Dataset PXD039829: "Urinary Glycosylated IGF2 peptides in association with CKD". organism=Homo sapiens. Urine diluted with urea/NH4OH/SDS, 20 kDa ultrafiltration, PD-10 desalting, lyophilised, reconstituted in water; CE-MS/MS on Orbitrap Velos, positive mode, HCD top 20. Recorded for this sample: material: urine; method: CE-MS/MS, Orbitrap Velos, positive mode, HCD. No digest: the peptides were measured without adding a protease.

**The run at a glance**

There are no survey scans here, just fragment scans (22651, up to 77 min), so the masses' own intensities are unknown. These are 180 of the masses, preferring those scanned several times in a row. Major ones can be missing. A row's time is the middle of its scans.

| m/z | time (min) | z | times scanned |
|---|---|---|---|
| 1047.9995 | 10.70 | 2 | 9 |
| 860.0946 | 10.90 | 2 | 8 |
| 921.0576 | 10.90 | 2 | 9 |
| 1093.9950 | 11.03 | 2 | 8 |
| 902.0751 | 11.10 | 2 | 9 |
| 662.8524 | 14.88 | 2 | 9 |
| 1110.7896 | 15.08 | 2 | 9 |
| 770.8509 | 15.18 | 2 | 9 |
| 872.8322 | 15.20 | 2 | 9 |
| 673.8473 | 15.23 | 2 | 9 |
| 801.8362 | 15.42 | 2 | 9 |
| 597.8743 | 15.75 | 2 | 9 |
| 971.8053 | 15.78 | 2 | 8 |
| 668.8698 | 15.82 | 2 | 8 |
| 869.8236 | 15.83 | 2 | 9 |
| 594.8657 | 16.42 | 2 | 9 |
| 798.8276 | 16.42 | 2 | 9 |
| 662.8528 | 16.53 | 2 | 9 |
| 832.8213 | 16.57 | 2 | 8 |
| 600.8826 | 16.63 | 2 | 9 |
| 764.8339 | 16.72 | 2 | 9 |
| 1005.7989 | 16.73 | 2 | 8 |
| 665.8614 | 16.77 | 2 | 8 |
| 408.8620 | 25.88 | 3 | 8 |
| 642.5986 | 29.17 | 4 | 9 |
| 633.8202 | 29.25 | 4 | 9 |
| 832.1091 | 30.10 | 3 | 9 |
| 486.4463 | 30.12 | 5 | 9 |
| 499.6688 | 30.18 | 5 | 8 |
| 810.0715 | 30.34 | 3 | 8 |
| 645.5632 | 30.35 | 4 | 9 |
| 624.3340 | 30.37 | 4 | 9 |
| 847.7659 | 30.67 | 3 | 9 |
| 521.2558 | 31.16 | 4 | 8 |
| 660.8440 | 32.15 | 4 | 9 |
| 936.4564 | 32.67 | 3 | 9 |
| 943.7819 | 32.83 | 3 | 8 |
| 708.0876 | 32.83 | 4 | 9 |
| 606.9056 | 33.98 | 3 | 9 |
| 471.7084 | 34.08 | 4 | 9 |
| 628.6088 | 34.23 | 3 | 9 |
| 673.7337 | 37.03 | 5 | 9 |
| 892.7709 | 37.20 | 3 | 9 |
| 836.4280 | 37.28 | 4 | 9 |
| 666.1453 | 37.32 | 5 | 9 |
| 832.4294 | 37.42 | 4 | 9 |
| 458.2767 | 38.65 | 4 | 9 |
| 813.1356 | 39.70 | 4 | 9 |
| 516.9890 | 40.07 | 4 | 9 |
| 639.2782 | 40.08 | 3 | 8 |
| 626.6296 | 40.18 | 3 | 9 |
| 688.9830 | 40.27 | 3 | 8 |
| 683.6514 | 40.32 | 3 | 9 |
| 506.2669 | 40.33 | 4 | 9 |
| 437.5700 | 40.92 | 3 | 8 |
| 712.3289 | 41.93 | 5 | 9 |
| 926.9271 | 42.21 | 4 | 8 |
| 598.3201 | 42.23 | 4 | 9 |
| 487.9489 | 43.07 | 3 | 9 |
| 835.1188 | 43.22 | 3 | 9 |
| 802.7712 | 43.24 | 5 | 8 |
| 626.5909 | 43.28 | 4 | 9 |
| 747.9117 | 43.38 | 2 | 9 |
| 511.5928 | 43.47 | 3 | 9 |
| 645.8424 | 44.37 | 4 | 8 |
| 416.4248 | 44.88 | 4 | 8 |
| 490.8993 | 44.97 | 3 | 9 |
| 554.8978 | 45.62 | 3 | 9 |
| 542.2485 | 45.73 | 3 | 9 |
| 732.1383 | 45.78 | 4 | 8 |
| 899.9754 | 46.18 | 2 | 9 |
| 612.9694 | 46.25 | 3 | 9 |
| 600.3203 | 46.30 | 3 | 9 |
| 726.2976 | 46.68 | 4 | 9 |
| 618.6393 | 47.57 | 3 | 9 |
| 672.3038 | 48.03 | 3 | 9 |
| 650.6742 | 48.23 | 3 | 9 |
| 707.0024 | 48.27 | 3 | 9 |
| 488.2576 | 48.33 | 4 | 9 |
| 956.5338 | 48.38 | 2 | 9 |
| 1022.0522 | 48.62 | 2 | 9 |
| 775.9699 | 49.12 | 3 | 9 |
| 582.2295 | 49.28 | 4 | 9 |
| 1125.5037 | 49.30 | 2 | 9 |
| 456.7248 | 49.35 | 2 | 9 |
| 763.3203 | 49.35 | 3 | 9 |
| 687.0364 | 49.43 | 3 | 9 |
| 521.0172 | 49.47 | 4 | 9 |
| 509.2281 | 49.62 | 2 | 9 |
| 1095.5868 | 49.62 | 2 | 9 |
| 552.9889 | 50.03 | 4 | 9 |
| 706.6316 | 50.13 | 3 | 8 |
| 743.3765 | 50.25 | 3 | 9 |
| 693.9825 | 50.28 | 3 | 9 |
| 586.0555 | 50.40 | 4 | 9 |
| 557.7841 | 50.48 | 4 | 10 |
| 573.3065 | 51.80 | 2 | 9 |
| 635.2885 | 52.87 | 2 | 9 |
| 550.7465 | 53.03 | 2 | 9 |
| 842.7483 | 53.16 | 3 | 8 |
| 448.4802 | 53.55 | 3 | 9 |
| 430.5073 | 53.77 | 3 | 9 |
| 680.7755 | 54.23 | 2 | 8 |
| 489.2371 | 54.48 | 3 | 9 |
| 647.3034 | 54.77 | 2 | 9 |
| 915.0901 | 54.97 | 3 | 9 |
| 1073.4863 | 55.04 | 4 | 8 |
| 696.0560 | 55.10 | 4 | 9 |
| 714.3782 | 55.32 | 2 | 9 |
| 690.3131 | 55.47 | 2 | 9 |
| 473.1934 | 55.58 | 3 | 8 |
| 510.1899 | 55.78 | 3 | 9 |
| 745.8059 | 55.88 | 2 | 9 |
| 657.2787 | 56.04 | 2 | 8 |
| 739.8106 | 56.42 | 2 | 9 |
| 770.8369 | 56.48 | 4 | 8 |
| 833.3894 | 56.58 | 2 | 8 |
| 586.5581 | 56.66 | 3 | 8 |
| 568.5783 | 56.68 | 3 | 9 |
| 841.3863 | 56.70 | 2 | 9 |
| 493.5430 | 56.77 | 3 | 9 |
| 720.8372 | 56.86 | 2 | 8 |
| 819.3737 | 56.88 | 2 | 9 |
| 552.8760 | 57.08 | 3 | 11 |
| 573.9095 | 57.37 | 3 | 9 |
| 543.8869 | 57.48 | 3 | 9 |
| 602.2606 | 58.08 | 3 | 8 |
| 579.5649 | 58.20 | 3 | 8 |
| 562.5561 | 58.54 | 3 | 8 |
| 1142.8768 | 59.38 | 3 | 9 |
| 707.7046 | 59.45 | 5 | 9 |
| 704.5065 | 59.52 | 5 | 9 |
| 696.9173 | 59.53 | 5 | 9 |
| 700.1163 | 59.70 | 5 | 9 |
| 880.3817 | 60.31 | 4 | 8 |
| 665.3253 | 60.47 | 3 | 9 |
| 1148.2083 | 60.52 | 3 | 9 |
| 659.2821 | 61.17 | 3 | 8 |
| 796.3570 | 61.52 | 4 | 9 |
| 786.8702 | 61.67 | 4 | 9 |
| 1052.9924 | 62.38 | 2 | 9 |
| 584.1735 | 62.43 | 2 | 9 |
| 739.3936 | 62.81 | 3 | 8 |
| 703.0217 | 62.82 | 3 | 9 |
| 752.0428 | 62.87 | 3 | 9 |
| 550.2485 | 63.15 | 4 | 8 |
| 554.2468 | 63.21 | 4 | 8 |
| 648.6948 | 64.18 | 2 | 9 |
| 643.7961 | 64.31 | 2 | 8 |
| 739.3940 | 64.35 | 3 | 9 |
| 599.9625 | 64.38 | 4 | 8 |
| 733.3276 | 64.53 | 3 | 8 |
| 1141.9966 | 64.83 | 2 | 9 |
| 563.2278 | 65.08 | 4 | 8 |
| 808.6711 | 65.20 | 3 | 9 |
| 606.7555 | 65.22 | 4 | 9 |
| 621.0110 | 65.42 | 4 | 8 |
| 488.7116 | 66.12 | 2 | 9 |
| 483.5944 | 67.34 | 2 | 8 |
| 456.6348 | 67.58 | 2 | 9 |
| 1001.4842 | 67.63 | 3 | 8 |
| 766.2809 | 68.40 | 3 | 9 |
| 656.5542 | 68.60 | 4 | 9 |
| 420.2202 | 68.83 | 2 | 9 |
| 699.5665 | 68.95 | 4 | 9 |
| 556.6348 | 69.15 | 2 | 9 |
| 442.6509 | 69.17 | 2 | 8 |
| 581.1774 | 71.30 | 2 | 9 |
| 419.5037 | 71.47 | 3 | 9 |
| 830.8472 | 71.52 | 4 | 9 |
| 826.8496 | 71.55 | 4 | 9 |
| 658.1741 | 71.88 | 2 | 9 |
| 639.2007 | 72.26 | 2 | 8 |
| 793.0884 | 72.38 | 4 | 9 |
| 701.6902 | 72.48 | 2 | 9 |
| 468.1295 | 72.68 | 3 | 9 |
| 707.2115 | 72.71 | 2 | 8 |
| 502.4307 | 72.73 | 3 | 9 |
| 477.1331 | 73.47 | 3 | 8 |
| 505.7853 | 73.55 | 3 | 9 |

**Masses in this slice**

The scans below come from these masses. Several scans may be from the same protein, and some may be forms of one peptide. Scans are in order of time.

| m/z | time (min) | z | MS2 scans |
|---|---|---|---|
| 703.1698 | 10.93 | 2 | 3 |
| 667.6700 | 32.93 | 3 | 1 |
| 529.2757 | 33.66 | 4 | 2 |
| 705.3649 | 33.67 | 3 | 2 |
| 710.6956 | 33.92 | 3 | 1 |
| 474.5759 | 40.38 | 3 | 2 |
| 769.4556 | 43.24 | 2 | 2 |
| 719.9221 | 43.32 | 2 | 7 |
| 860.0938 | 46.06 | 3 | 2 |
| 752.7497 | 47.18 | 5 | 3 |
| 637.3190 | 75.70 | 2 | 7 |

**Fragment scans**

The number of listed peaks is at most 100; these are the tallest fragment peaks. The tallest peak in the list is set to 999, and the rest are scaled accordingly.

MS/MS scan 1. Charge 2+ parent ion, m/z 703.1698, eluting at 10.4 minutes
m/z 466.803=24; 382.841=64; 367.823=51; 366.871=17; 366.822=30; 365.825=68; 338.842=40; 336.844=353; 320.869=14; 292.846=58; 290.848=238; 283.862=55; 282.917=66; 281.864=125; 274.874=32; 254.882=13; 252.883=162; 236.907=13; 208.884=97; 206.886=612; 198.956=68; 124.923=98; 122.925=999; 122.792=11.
Possible peptides: unknown

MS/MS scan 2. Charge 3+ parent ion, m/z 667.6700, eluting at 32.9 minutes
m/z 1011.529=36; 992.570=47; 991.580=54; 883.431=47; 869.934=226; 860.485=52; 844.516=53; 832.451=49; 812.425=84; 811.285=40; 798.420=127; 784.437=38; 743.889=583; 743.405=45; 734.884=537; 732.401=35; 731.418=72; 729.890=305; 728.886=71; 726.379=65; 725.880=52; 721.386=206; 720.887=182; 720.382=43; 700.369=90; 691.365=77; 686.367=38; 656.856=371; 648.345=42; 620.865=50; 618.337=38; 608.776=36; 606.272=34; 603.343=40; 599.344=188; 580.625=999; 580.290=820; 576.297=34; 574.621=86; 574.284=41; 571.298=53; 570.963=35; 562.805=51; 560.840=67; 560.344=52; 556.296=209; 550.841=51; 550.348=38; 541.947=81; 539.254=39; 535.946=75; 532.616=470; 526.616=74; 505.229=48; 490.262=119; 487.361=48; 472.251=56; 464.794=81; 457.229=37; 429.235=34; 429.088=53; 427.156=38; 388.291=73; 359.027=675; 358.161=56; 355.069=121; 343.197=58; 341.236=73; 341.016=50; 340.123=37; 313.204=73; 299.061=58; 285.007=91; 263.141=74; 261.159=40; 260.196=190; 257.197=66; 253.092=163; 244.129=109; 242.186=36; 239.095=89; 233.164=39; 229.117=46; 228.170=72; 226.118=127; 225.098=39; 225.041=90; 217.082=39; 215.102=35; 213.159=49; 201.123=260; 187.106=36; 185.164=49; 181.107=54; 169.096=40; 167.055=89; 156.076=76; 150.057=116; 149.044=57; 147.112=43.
Possible peptides:
1. LKNRFLRPGDDSSHDLM | high, 99%
Peak labels: y1 = 150.06, b2 = 242.19, y2 = 263.14, int SHD = 340.12, int DSSH = 427.16, b7++ = 464.79, b10++ = 599.34, b11-NH3++ = 648.35, b11++ = 656.86, b12-H2O++ = 691.37, b12++ = 700.37, b13-H2O++ = 734.88, b13++ = 743.89, b14++ = 812.43, b15++ = 869.93

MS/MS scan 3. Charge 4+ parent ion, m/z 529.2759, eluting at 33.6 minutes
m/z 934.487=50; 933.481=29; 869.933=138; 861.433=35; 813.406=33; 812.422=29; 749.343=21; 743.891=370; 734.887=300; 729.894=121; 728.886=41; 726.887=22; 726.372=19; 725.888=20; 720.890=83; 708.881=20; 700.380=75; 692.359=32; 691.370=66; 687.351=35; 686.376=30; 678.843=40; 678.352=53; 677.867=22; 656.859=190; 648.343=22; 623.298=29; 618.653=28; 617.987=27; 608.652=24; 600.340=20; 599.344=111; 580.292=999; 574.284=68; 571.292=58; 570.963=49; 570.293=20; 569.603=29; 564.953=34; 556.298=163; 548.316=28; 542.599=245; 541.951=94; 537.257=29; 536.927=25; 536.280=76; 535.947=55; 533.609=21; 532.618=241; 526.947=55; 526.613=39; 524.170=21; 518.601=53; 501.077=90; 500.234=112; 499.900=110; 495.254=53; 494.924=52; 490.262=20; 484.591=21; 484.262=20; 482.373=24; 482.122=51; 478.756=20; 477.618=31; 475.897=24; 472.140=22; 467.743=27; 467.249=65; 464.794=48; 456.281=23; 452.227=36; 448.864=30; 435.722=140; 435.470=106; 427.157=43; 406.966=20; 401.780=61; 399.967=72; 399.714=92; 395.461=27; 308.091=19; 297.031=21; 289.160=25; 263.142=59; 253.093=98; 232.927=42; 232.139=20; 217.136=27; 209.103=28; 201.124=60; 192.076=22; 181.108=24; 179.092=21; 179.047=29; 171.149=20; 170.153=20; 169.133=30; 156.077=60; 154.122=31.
Compared with scan 2, this peptide measures about 113.09 Da heavier. Shared peaks include that scan's b7++, b10++, b11++, b12++, b13++, b14++ and b15++. Shifted by that mass: scan 2's y1 to 263.14 (y2 here).
Possible peptides:
1. LKNRFLRPGDDSSHDLML | fairly high, 90%
Peak labels: y2 = 263.14, int DSSH = 427.16, b7-NH3++ = 456.28, b7++ = 464.79, b12+++ = 467.25, b14+++ = 541.95, b15+++ = 580.29, b10++ = 599.34, b16+++ = 617.99, b11-NH3++ = 648.34, b11++ = 656.86, b12-H2O++ = 691.37, b12++ = 700.38, b13-H2O++ = 734.89, b13++ = 743.89, b14++ = 812.42, b15++ = 869.93

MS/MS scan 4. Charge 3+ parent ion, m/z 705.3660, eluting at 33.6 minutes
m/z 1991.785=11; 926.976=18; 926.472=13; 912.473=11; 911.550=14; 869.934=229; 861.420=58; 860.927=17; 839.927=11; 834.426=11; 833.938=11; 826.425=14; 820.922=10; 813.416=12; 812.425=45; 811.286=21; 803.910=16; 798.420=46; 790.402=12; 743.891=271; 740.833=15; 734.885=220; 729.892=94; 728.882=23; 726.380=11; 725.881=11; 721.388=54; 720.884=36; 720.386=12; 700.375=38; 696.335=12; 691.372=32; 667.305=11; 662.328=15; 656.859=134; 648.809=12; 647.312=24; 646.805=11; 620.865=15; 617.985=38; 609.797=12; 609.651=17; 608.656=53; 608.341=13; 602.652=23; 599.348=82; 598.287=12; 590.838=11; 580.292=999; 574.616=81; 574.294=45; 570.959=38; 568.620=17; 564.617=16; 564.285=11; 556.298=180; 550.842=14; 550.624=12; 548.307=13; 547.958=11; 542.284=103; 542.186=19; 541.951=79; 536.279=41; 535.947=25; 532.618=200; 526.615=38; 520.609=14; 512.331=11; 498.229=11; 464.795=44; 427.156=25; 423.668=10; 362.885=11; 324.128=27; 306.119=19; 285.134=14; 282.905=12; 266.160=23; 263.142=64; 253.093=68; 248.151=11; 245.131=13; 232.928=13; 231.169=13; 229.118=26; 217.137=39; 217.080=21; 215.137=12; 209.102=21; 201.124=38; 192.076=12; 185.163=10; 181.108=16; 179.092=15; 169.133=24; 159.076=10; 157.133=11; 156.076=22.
The same neutral mass as scan 3, at another charge and at about the same time. Recurring here: that scan's b7++, b10++, b11++, b12++, b13++, b14++, b15++ and y2.
Possible peptides:
1. LKNRFLRPGDDSSHDLML | high, 99%
Peak labels: y2-H2O = 245.13, y2 = 263.14, int DSSH = 427.16, b7++ = 464.80, b4 = 512.33, b10-NH3++ = 590.84, b10++ = 599.35, b11++ = 656.86, b12-H2O++ = 691.37, b12++ = 700.38, b13-H2O++ = 734.89, b13++ = 743.89, b14-NH3++ = 803.91, b14++ = 812.43, b15-H2O++ = 860.93, b15-NH3++ = 861.42, b15++ = 869.93, b7-NH3 = 911.55, b16++ = 926.47, b16++ 13C = 926.98

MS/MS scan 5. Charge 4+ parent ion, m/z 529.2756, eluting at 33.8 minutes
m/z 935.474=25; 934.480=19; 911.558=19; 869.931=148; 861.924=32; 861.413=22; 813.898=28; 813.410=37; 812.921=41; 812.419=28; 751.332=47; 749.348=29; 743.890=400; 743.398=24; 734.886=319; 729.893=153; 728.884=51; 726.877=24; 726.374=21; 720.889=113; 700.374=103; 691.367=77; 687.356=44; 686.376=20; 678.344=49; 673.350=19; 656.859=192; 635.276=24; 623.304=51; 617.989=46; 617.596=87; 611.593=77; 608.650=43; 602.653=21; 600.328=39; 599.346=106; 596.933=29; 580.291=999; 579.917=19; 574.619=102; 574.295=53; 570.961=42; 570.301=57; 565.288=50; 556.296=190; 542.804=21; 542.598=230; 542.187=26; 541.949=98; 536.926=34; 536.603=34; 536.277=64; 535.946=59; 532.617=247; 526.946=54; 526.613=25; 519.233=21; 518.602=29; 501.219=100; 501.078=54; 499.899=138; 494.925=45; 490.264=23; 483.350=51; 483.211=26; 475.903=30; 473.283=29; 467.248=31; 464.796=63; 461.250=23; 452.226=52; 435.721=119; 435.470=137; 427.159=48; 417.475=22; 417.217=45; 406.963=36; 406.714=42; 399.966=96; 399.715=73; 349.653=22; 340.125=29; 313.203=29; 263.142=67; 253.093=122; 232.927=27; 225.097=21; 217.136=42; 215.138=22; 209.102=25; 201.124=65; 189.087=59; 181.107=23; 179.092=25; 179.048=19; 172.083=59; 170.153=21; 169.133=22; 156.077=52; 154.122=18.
The same precursor as scan 3 and at about the same time. Recurring here: that scan's b12+++, b13++, b14++, b14+++, b15++, b15+++, b16+++ and y2.
Possible peptides:
1. LKNRFLRPGDDSSHDLML | fairly high, 90%
Peak labels: y2 = 263.14, int SHD = 340.13, int DSSH = 427.16, b7++ = 464.80, b12+++ = 467.25, b14+++ = 541.95, b15+++ = 580.29, b10++ = 599.35, b16+++ = 617.99, b11++ = 656.86, b12-H2O++ = 691.37, b12++ = 700.37, b13-H2O++ = 734.89, b13++ = 743.89, b14++ = 812.42, b14++ 13C = 812.92, b15-NH3++ = 861.41, b15++ = 869.93, b7-NH3 = 911.56

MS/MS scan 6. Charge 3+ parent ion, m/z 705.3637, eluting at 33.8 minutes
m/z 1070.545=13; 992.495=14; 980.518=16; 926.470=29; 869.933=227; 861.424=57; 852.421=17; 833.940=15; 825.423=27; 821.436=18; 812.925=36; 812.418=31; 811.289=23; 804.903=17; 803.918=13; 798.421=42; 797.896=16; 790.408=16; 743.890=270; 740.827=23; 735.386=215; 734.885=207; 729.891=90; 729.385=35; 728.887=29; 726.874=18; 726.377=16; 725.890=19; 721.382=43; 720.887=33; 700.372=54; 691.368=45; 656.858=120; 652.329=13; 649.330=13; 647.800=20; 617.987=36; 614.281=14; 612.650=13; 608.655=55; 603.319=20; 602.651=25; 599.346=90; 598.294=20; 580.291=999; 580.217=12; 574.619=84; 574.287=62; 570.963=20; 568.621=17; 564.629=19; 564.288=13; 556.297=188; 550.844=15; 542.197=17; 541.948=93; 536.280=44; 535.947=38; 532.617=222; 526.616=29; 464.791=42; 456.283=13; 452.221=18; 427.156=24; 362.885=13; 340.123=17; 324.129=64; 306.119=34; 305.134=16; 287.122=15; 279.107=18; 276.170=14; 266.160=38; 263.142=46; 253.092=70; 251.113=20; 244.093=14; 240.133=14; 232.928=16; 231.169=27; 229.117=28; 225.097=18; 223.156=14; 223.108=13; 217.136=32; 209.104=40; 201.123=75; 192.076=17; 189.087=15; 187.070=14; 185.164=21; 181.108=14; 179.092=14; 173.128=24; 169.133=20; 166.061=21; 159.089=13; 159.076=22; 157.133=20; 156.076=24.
The same neutral mass as scan 5, at another charge and at about the same time. Shared peaks include scan 5's b7++, b10++, b11++, b12++, b13++, b14++, b15++ and y2.
Possible peptides:
1. LKNRFLRPGDDSSHDLML | fairly high, 90%
Peak labels: y2 = 263.14, int SHD = 340.12, int DSSH = 427.16, b7-NH3++ = 456.28, b7++ = 464.79, b10++ = 599.35, b11++ = 656.86, b12-H2O++ = 691.37, b12++ = 700.37, b13-H2O++ = 734.89, b13-NH3++ = 735.39, b13++ = 743.89, b14-NH3++ = 803.92, b14++ = 812.42, b14++ 13C = 812.93, b15-NH3++ = 861.42, b15++ = 869.93, b16++ = 926.47, y17-NH3++ = 992.50

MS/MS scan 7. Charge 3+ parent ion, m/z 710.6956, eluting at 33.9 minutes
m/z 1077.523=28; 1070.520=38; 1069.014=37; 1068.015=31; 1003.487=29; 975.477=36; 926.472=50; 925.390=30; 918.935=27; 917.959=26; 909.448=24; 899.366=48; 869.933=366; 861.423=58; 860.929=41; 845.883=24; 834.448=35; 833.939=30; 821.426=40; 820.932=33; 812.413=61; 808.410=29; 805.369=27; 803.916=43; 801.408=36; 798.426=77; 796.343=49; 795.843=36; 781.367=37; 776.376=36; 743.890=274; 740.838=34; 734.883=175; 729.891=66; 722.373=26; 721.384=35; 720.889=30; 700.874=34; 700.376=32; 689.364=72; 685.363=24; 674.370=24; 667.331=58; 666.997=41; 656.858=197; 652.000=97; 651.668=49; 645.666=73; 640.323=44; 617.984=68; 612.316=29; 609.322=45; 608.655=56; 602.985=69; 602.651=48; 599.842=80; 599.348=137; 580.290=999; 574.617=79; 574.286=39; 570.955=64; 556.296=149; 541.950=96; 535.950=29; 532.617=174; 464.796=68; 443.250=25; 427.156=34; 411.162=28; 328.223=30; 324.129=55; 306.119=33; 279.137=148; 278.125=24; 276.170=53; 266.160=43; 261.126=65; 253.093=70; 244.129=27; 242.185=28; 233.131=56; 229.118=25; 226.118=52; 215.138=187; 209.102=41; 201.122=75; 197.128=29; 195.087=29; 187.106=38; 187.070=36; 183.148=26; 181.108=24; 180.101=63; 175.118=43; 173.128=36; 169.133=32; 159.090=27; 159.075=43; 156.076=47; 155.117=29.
Compared with scan 4, this peptide measures about 15.99 Da heavier. The peaks in common include that scan's b7++, b10++, b11++, b12++, b13++, b14++, b15++ and b16++. Moved by the same mass: scan 4's y2 to 279.14.
Possible peptides:
1. LKNRFLRPGDDSSHDLM(+15.99)L | high, 99%
Peak labels: y2-CH4SO = 215.14, b2 = 242.19, y2-H2O = 261.13, y2 = 279.14, y3-CH4SO = 328.22, int DSSH = 427.16, y4-CH4SO = 443.25, b7++ = 464.80, b10++ = 599.35, b11++ = 656.86, p-CH4SO+++ = 689.36, b12++ = 700.38, b12++ 13C = 700.87, b13-H2O++ = 734.88, b13++ = 743.89, b14-NH3++ = 803.92, b14++ = 812.41, b15-H2O++ = 860.93, b15-NH3++ = 861.42, b15++ = 869.93, b16-NH3++ = 917.96, b16++ = 926.47

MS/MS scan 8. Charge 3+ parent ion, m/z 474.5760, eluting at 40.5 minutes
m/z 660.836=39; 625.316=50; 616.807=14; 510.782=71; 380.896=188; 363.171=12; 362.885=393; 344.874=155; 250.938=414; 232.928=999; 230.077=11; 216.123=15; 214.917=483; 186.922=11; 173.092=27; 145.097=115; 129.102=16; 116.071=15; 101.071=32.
Possible peptides:
1. TANDSGPRRYTIA | fairly high, 90%
Peak labels: a2 = 145.10, b2 = 173.09, y9++ = 510.78, y11-NH3++ = 616.81, y11++ = 625.32, y12++ = 660.84

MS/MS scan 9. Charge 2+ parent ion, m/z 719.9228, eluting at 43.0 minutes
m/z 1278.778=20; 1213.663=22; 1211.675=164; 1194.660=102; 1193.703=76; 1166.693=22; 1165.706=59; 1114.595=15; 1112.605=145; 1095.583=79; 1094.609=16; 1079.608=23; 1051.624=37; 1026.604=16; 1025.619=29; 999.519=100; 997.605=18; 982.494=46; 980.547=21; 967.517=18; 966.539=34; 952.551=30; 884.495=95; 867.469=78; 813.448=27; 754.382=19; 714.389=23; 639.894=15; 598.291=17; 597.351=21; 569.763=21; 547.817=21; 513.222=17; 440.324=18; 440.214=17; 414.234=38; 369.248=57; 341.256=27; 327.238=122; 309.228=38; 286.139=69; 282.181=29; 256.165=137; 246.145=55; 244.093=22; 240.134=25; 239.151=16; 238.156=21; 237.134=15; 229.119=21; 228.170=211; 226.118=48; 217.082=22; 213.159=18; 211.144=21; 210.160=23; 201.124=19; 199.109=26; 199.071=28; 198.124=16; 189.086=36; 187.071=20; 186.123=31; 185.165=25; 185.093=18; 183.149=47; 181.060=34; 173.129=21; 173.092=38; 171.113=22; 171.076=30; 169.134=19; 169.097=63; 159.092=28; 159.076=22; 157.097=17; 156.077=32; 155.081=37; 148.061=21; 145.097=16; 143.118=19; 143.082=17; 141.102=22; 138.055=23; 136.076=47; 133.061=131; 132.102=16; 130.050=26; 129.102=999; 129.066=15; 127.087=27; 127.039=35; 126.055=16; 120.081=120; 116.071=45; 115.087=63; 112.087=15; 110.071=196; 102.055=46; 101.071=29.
Possible peptides:
1. VKVLDAVRGSPAIN | high, 99%
Peak labels: Imm-R-NH3 = 112.09, y1 = 133.06, b2-H2O = 210.16, b2-NH3 = 211.14, b2 = 228.17, y2-NH3 = 229.12, y2 = 246.15, int PAI = 282.18, int DAV = 286.14, b3-H2O = 309.23, b3 = 327.24, int KVL = 341.26, y4 = 414.23, b4 = 440.32, b12++ = 597.35, y7 = 714.39, y9-NH3 = 867.47, y9 = 884.50, y10-NH3 = 982.49, y10 = 999.52, b10 = 1025.62, y11-NH3 = 1095.58, y11 = 1112.61, a12 = 1165.71, b12 = 1193.70, y12 = 1211.68

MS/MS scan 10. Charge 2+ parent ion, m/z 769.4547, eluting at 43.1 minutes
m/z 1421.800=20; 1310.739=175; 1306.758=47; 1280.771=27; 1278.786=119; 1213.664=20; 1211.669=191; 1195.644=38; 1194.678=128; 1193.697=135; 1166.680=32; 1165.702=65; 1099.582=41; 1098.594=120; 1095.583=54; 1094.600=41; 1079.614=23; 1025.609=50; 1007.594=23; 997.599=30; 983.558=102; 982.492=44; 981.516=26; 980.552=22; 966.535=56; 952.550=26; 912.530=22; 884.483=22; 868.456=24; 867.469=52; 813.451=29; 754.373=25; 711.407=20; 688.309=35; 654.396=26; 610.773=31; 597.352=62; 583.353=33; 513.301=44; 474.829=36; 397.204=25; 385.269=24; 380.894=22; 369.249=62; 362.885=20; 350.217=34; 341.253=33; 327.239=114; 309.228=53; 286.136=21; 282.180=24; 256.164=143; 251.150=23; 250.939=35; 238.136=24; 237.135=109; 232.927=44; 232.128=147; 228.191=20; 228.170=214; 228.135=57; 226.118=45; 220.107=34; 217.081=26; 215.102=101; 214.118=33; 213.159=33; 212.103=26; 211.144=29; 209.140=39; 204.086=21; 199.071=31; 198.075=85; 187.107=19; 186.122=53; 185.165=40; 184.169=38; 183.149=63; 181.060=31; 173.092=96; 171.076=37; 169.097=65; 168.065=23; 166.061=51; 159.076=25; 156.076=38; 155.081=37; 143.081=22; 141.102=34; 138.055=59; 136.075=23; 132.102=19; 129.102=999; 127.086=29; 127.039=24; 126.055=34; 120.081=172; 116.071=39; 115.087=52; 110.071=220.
Relative to scan 9, the neutral mass is about 99.06 Da heavier. The peaks in common include that scan's b2, b3, b10, b12 and b12++. Moved by the same mass: that scan's y1 to 232.13 (y2 here), y4 to 513.30 (y5 here), y7 to 813.45 (y8 here), y9 to 983.56 (y10 here), y10 to 1098.59 (y11 here).
Possible peptides:
1. VKVLDAVRGSPAINV | high, 99%
Peak labels: b2-NH3 = 211.14, y2-H2O = 214.12, y2-NH3 = 215.10, b2 = 228.17, y2 = 232.13, int PAI = 282.18, b3-H2O = 309.23, b3 = 327.24, int KVL = 341.25, y5 = 513.30, b12++ = 597.35, y14-NH3++ = 711.41, y8 = 813.45, y9 = 912.53, y10-NH3 = 966.54, y10 = 983.56, b10-H2O = 1007.59, b10 = 1025.61, y11 = 1098.59, a12 = 1165.70, b12 = 1193.70, y12 = 1211.67, y13 = 1310.74, y14-NH3 = 1421.80

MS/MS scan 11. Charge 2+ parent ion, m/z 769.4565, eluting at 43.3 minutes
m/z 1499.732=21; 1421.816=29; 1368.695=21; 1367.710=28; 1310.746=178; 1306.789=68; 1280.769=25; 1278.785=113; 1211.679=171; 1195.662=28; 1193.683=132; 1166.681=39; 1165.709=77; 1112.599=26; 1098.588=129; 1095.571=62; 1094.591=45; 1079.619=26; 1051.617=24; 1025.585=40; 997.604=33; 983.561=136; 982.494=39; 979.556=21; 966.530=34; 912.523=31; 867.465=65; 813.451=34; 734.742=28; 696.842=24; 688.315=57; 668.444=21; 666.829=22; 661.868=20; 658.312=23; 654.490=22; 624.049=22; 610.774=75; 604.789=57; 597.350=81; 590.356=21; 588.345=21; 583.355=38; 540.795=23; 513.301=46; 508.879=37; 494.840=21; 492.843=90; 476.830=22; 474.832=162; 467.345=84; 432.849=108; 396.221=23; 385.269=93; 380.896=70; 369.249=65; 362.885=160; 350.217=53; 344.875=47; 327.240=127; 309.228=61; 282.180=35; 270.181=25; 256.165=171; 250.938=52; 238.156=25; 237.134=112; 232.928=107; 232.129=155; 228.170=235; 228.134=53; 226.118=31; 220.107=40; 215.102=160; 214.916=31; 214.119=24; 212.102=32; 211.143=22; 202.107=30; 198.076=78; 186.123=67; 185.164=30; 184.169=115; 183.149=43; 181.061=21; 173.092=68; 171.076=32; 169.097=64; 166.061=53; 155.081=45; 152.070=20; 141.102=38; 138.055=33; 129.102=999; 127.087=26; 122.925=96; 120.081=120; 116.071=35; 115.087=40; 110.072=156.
Same precursor as scan 10 and at about the same time. Recurring here: scan 10's y2, y5, y8, y9, y10, y11, y12 and y13.
Possible peptides:
1. VKVLDAVRGSPAINV | high, 99%
Peak labels: b2-NH3 = 211.14, y2-H2O = 214.12, y2-NH3 = 215.10, b2 = 228.17, y2 = 232.13, int PAI = 282.18, b3-H2O = 309.23, b3 = 327.24, int PAIN = 396.22, y5 = 513.30, y11-H2O++ = 540.80, b12-H2O++ = 588.35, b12++ = 597.35, y8 = 813.45, y9 = 912.52, y10-NH3 = 966.53, y10 = 983.56, y11 = 1098.59, a12 = 1165.71, b12 = 1193.68, y12 = 1211.68, a13 = 1278.79, b13 = 1306.79, y13 = 1310.75, y14-NH3 = 1421.82

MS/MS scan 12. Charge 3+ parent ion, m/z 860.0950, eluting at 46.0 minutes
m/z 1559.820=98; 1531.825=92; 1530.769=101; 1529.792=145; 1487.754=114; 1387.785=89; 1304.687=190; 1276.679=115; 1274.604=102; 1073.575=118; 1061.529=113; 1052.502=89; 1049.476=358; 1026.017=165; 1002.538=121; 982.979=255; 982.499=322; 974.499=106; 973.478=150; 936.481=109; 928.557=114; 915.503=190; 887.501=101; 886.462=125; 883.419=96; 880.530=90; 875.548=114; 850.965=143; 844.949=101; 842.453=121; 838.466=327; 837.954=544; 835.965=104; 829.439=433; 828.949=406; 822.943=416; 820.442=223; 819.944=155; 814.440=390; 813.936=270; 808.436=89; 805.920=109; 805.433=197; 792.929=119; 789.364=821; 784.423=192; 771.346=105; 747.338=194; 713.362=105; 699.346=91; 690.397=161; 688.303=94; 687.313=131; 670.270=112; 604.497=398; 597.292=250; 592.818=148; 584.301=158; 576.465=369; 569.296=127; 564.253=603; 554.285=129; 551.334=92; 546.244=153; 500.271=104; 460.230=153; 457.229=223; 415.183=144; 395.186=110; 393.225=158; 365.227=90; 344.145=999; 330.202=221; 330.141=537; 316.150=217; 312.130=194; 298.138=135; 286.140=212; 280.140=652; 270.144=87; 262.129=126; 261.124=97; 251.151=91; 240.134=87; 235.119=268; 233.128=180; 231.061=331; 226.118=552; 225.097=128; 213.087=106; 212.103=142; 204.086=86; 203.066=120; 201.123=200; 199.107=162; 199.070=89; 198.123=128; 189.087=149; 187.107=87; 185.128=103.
Possible peptides:
1. DDILASPPRLPEPQPYPGAPHHSS | fairly high, 90%
Peak labels: a2 = 203.07, y4-H2O++ = 225.10, int PGA = 226.12, b2 = 231.06, y3-H2O = 312.13, a3 = 316.15, y3 = 330.14, b3 = 344.15, y8++ = 395.19, b4 = 457.23, int PGAPH = 460.23, y5-H2O = 546.24, y5 = 564.25, b6-H2O = 597.29, int PPRLPE = 690.40, y8-H2O = 771.35, y8 = 789.36, b15++ = 813.94, b15++ 13C = 814.44, b16-H2O++ = 886.46, y18-H2O++ = 973.48, y18++ = 982.50, y19++ = 1026.02, y10 = 1049.48, y20++ = 1061.53, y12 = 1274.60, b12 = 1304.69, b14 = 1529.79

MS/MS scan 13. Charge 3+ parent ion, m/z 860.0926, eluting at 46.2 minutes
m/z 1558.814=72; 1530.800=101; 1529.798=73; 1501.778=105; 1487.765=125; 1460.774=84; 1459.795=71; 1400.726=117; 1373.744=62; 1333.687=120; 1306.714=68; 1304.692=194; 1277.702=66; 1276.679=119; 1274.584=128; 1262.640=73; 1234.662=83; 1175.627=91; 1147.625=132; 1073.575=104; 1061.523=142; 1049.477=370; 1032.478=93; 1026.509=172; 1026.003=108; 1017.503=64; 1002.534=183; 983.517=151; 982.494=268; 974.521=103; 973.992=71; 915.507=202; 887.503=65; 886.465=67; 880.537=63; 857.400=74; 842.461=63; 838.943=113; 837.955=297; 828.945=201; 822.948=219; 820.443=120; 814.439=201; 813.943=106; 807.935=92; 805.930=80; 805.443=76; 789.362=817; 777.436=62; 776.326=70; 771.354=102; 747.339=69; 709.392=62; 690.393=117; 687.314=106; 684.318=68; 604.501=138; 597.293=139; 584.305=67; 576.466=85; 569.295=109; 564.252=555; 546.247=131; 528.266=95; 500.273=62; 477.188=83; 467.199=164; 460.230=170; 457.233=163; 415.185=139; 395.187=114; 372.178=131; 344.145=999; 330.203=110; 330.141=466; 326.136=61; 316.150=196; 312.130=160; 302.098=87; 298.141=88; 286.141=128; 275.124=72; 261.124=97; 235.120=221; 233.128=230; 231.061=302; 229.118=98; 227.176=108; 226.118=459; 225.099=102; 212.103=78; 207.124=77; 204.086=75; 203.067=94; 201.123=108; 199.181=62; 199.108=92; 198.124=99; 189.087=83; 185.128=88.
Same precursor as scan 12 and at about the same time. Recurring here: that scan's y5, y8, y8++, y10, y12, y18++, y19++ and y20++.
Possible peptides:
1. DDILASPPRLPEPQPYPGAPHHSS | high, 99%
Peak labels: int LA = 185.13, int PQ-CO = 198.12, int IL-CO = 199.18, int DI-CO = 201.12, a2 = 203.07, int PH-CO = 207.12, y4-H2O++ = 225.10, int PQ = 226.12, int IL = 227.18, int DI = 229.12, b2 = 231.06, int PY-CO = 233.13, int PH = 235.12, int PY = 261.12, int HH = 275.12, y3-H2O = 312.13, a3 = 316.15, b3-H2O = 326.14, y3 = 330.14, b3 = 344.15, int PHH = 372.18, y8++ = 395.19, b4 = 457.23, int PGAPH = 460.23, y4 = 467.20, a5 = 500.27, b5 = 528.27, y5-H2O = 546.25, y5 = 564.25, b6-H2O = 597.29, int PPRLPE = 690.39, y8-H2O = 771.35, y8 = 789.36, b16-H2O++ = 886.47, y18-NH3++ = 973.99, y18++ = 982.49, y19-NH3++ = 1017.50, y19++ = 1026.00, y19++ 13C = 1026.51, y10 = 1049.48, y20++ = 1061.52, b11 = 1175.63, y12 = 1274.58, b12 = 1304.69, b14 = 1529.80, b14 13C = 1530.80

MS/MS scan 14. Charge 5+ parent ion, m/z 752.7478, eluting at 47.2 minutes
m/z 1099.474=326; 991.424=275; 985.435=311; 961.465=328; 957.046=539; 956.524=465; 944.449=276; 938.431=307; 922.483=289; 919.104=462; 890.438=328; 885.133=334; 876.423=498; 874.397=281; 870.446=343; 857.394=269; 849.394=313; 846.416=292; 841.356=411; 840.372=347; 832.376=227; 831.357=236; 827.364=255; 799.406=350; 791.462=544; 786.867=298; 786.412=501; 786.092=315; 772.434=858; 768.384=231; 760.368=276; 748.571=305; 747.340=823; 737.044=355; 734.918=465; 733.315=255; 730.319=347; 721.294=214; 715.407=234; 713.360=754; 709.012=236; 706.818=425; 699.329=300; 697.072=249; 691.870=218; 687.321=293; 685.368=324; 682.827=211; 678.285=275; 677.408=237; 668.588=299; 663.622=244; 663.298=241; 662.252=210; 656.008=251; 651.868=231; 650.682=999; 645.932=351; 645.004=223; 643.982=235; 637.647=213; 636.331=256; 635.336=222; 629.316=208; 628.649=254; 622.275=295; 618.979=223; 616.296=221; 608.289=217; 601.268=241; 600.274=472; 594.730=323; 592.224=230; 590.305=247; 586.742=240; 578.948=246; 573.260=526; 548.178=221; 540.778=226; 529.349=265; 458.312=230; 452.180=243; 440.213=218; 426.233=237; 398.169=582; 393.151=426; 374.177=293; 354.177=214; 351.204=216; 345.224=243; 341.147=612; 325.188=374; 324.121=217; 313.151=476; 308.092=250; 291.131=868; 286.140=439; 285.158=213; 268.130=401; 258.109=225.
Possible peptides: no reliable match

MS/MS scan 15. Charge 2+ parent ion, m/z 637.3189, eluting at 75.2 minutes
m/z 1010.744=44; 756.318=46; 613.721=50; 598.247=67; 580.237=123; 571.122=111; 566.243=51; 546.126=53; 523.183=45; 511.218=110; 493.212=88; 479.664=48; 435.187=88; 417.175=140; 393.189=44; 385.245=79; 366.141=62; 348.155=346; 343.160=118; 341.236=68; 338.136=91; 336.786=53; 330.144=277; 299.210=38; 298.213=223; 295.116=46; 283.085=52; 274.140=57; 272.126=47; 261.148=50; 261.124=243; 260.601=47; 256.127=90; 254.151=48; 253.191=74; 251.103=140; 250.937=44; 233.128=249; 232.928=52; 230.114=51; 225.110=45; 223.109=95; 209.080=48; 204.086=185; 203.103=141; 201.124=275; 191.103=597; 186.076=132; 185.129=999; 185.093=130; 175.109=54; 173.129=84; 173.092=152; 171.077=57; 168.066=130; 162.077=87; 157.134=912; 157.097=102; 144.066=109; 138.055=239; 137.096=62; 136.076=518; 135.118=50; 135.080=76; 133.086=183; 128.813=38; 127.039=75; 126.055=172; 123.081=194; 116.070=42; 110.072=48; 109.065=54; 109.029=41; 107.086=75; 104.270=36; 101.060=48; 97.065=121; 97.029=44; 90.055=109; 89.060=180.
Possible peptides:
1. ALLSPYSYSTTA | medium, 80%
2. something else | very low, 20%
Peak labels: y1 = 90.06, Imm-Y = 136.08, a2 = 157.13, y2-H2O = 173.09, b2 = 185.13, y2 = 191.10, y3-H2O = 274.14, b3 = 298.21, int SPY-H2O = 330.14, int SYS = 338.14, int SPY = 348.16, b4 = 385.25, int SPYS = 435.19, int PYSY = 511.22, int PYSYS = 598.25

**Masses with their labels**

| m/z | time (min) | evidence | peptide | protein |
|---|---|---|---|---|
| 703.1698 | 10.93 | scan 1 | unlabelled | - |
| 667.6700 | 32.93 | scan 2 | LKNRFLRPGDDSSHDLM | KLK3 |
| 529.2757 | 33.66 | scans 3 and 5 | LKNRFLRPGDDSSHDLML | KLK3 |
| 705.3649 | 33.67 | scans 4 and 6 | LKNRFLRPGDDSSHDLML | KLK3 |
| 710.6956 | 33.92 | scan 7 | LKNRFLRPGDDSSHDLM(+15.99)L | KLK3 |
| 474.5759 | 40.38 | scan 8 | TANDSGPRRYTIA | TTR |
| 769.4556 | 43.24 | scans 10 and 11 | VKVLDAVRGSPAINV | TTR |
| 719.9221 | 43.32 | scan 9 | VKVLDAVRGSPAIN | TTR |
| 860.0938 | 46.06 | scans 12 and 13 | DDILASPPRLPEPQPYPGAPHHSS | COL18A1 |
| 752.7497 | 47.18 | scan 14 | unlabelled | - |
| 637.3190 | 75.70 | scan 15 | ALLSPYSYSTTA (uncertain) | TTR, if the peptide is right |

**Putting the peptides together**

- Scans 2, 3, 4, 5, 6 and 7: 2 peptides of Prostate-specific antigen (KLK3, P07288). These scans cover residues 106-123 of its 261 residues.
- Scans 8, 9, 10 and 11: 3 peptides of Transthyretin (TTR, P02766). These scans cover residues 34-48 and 116-128 of its 147 residues. Scan 15 may belong here too.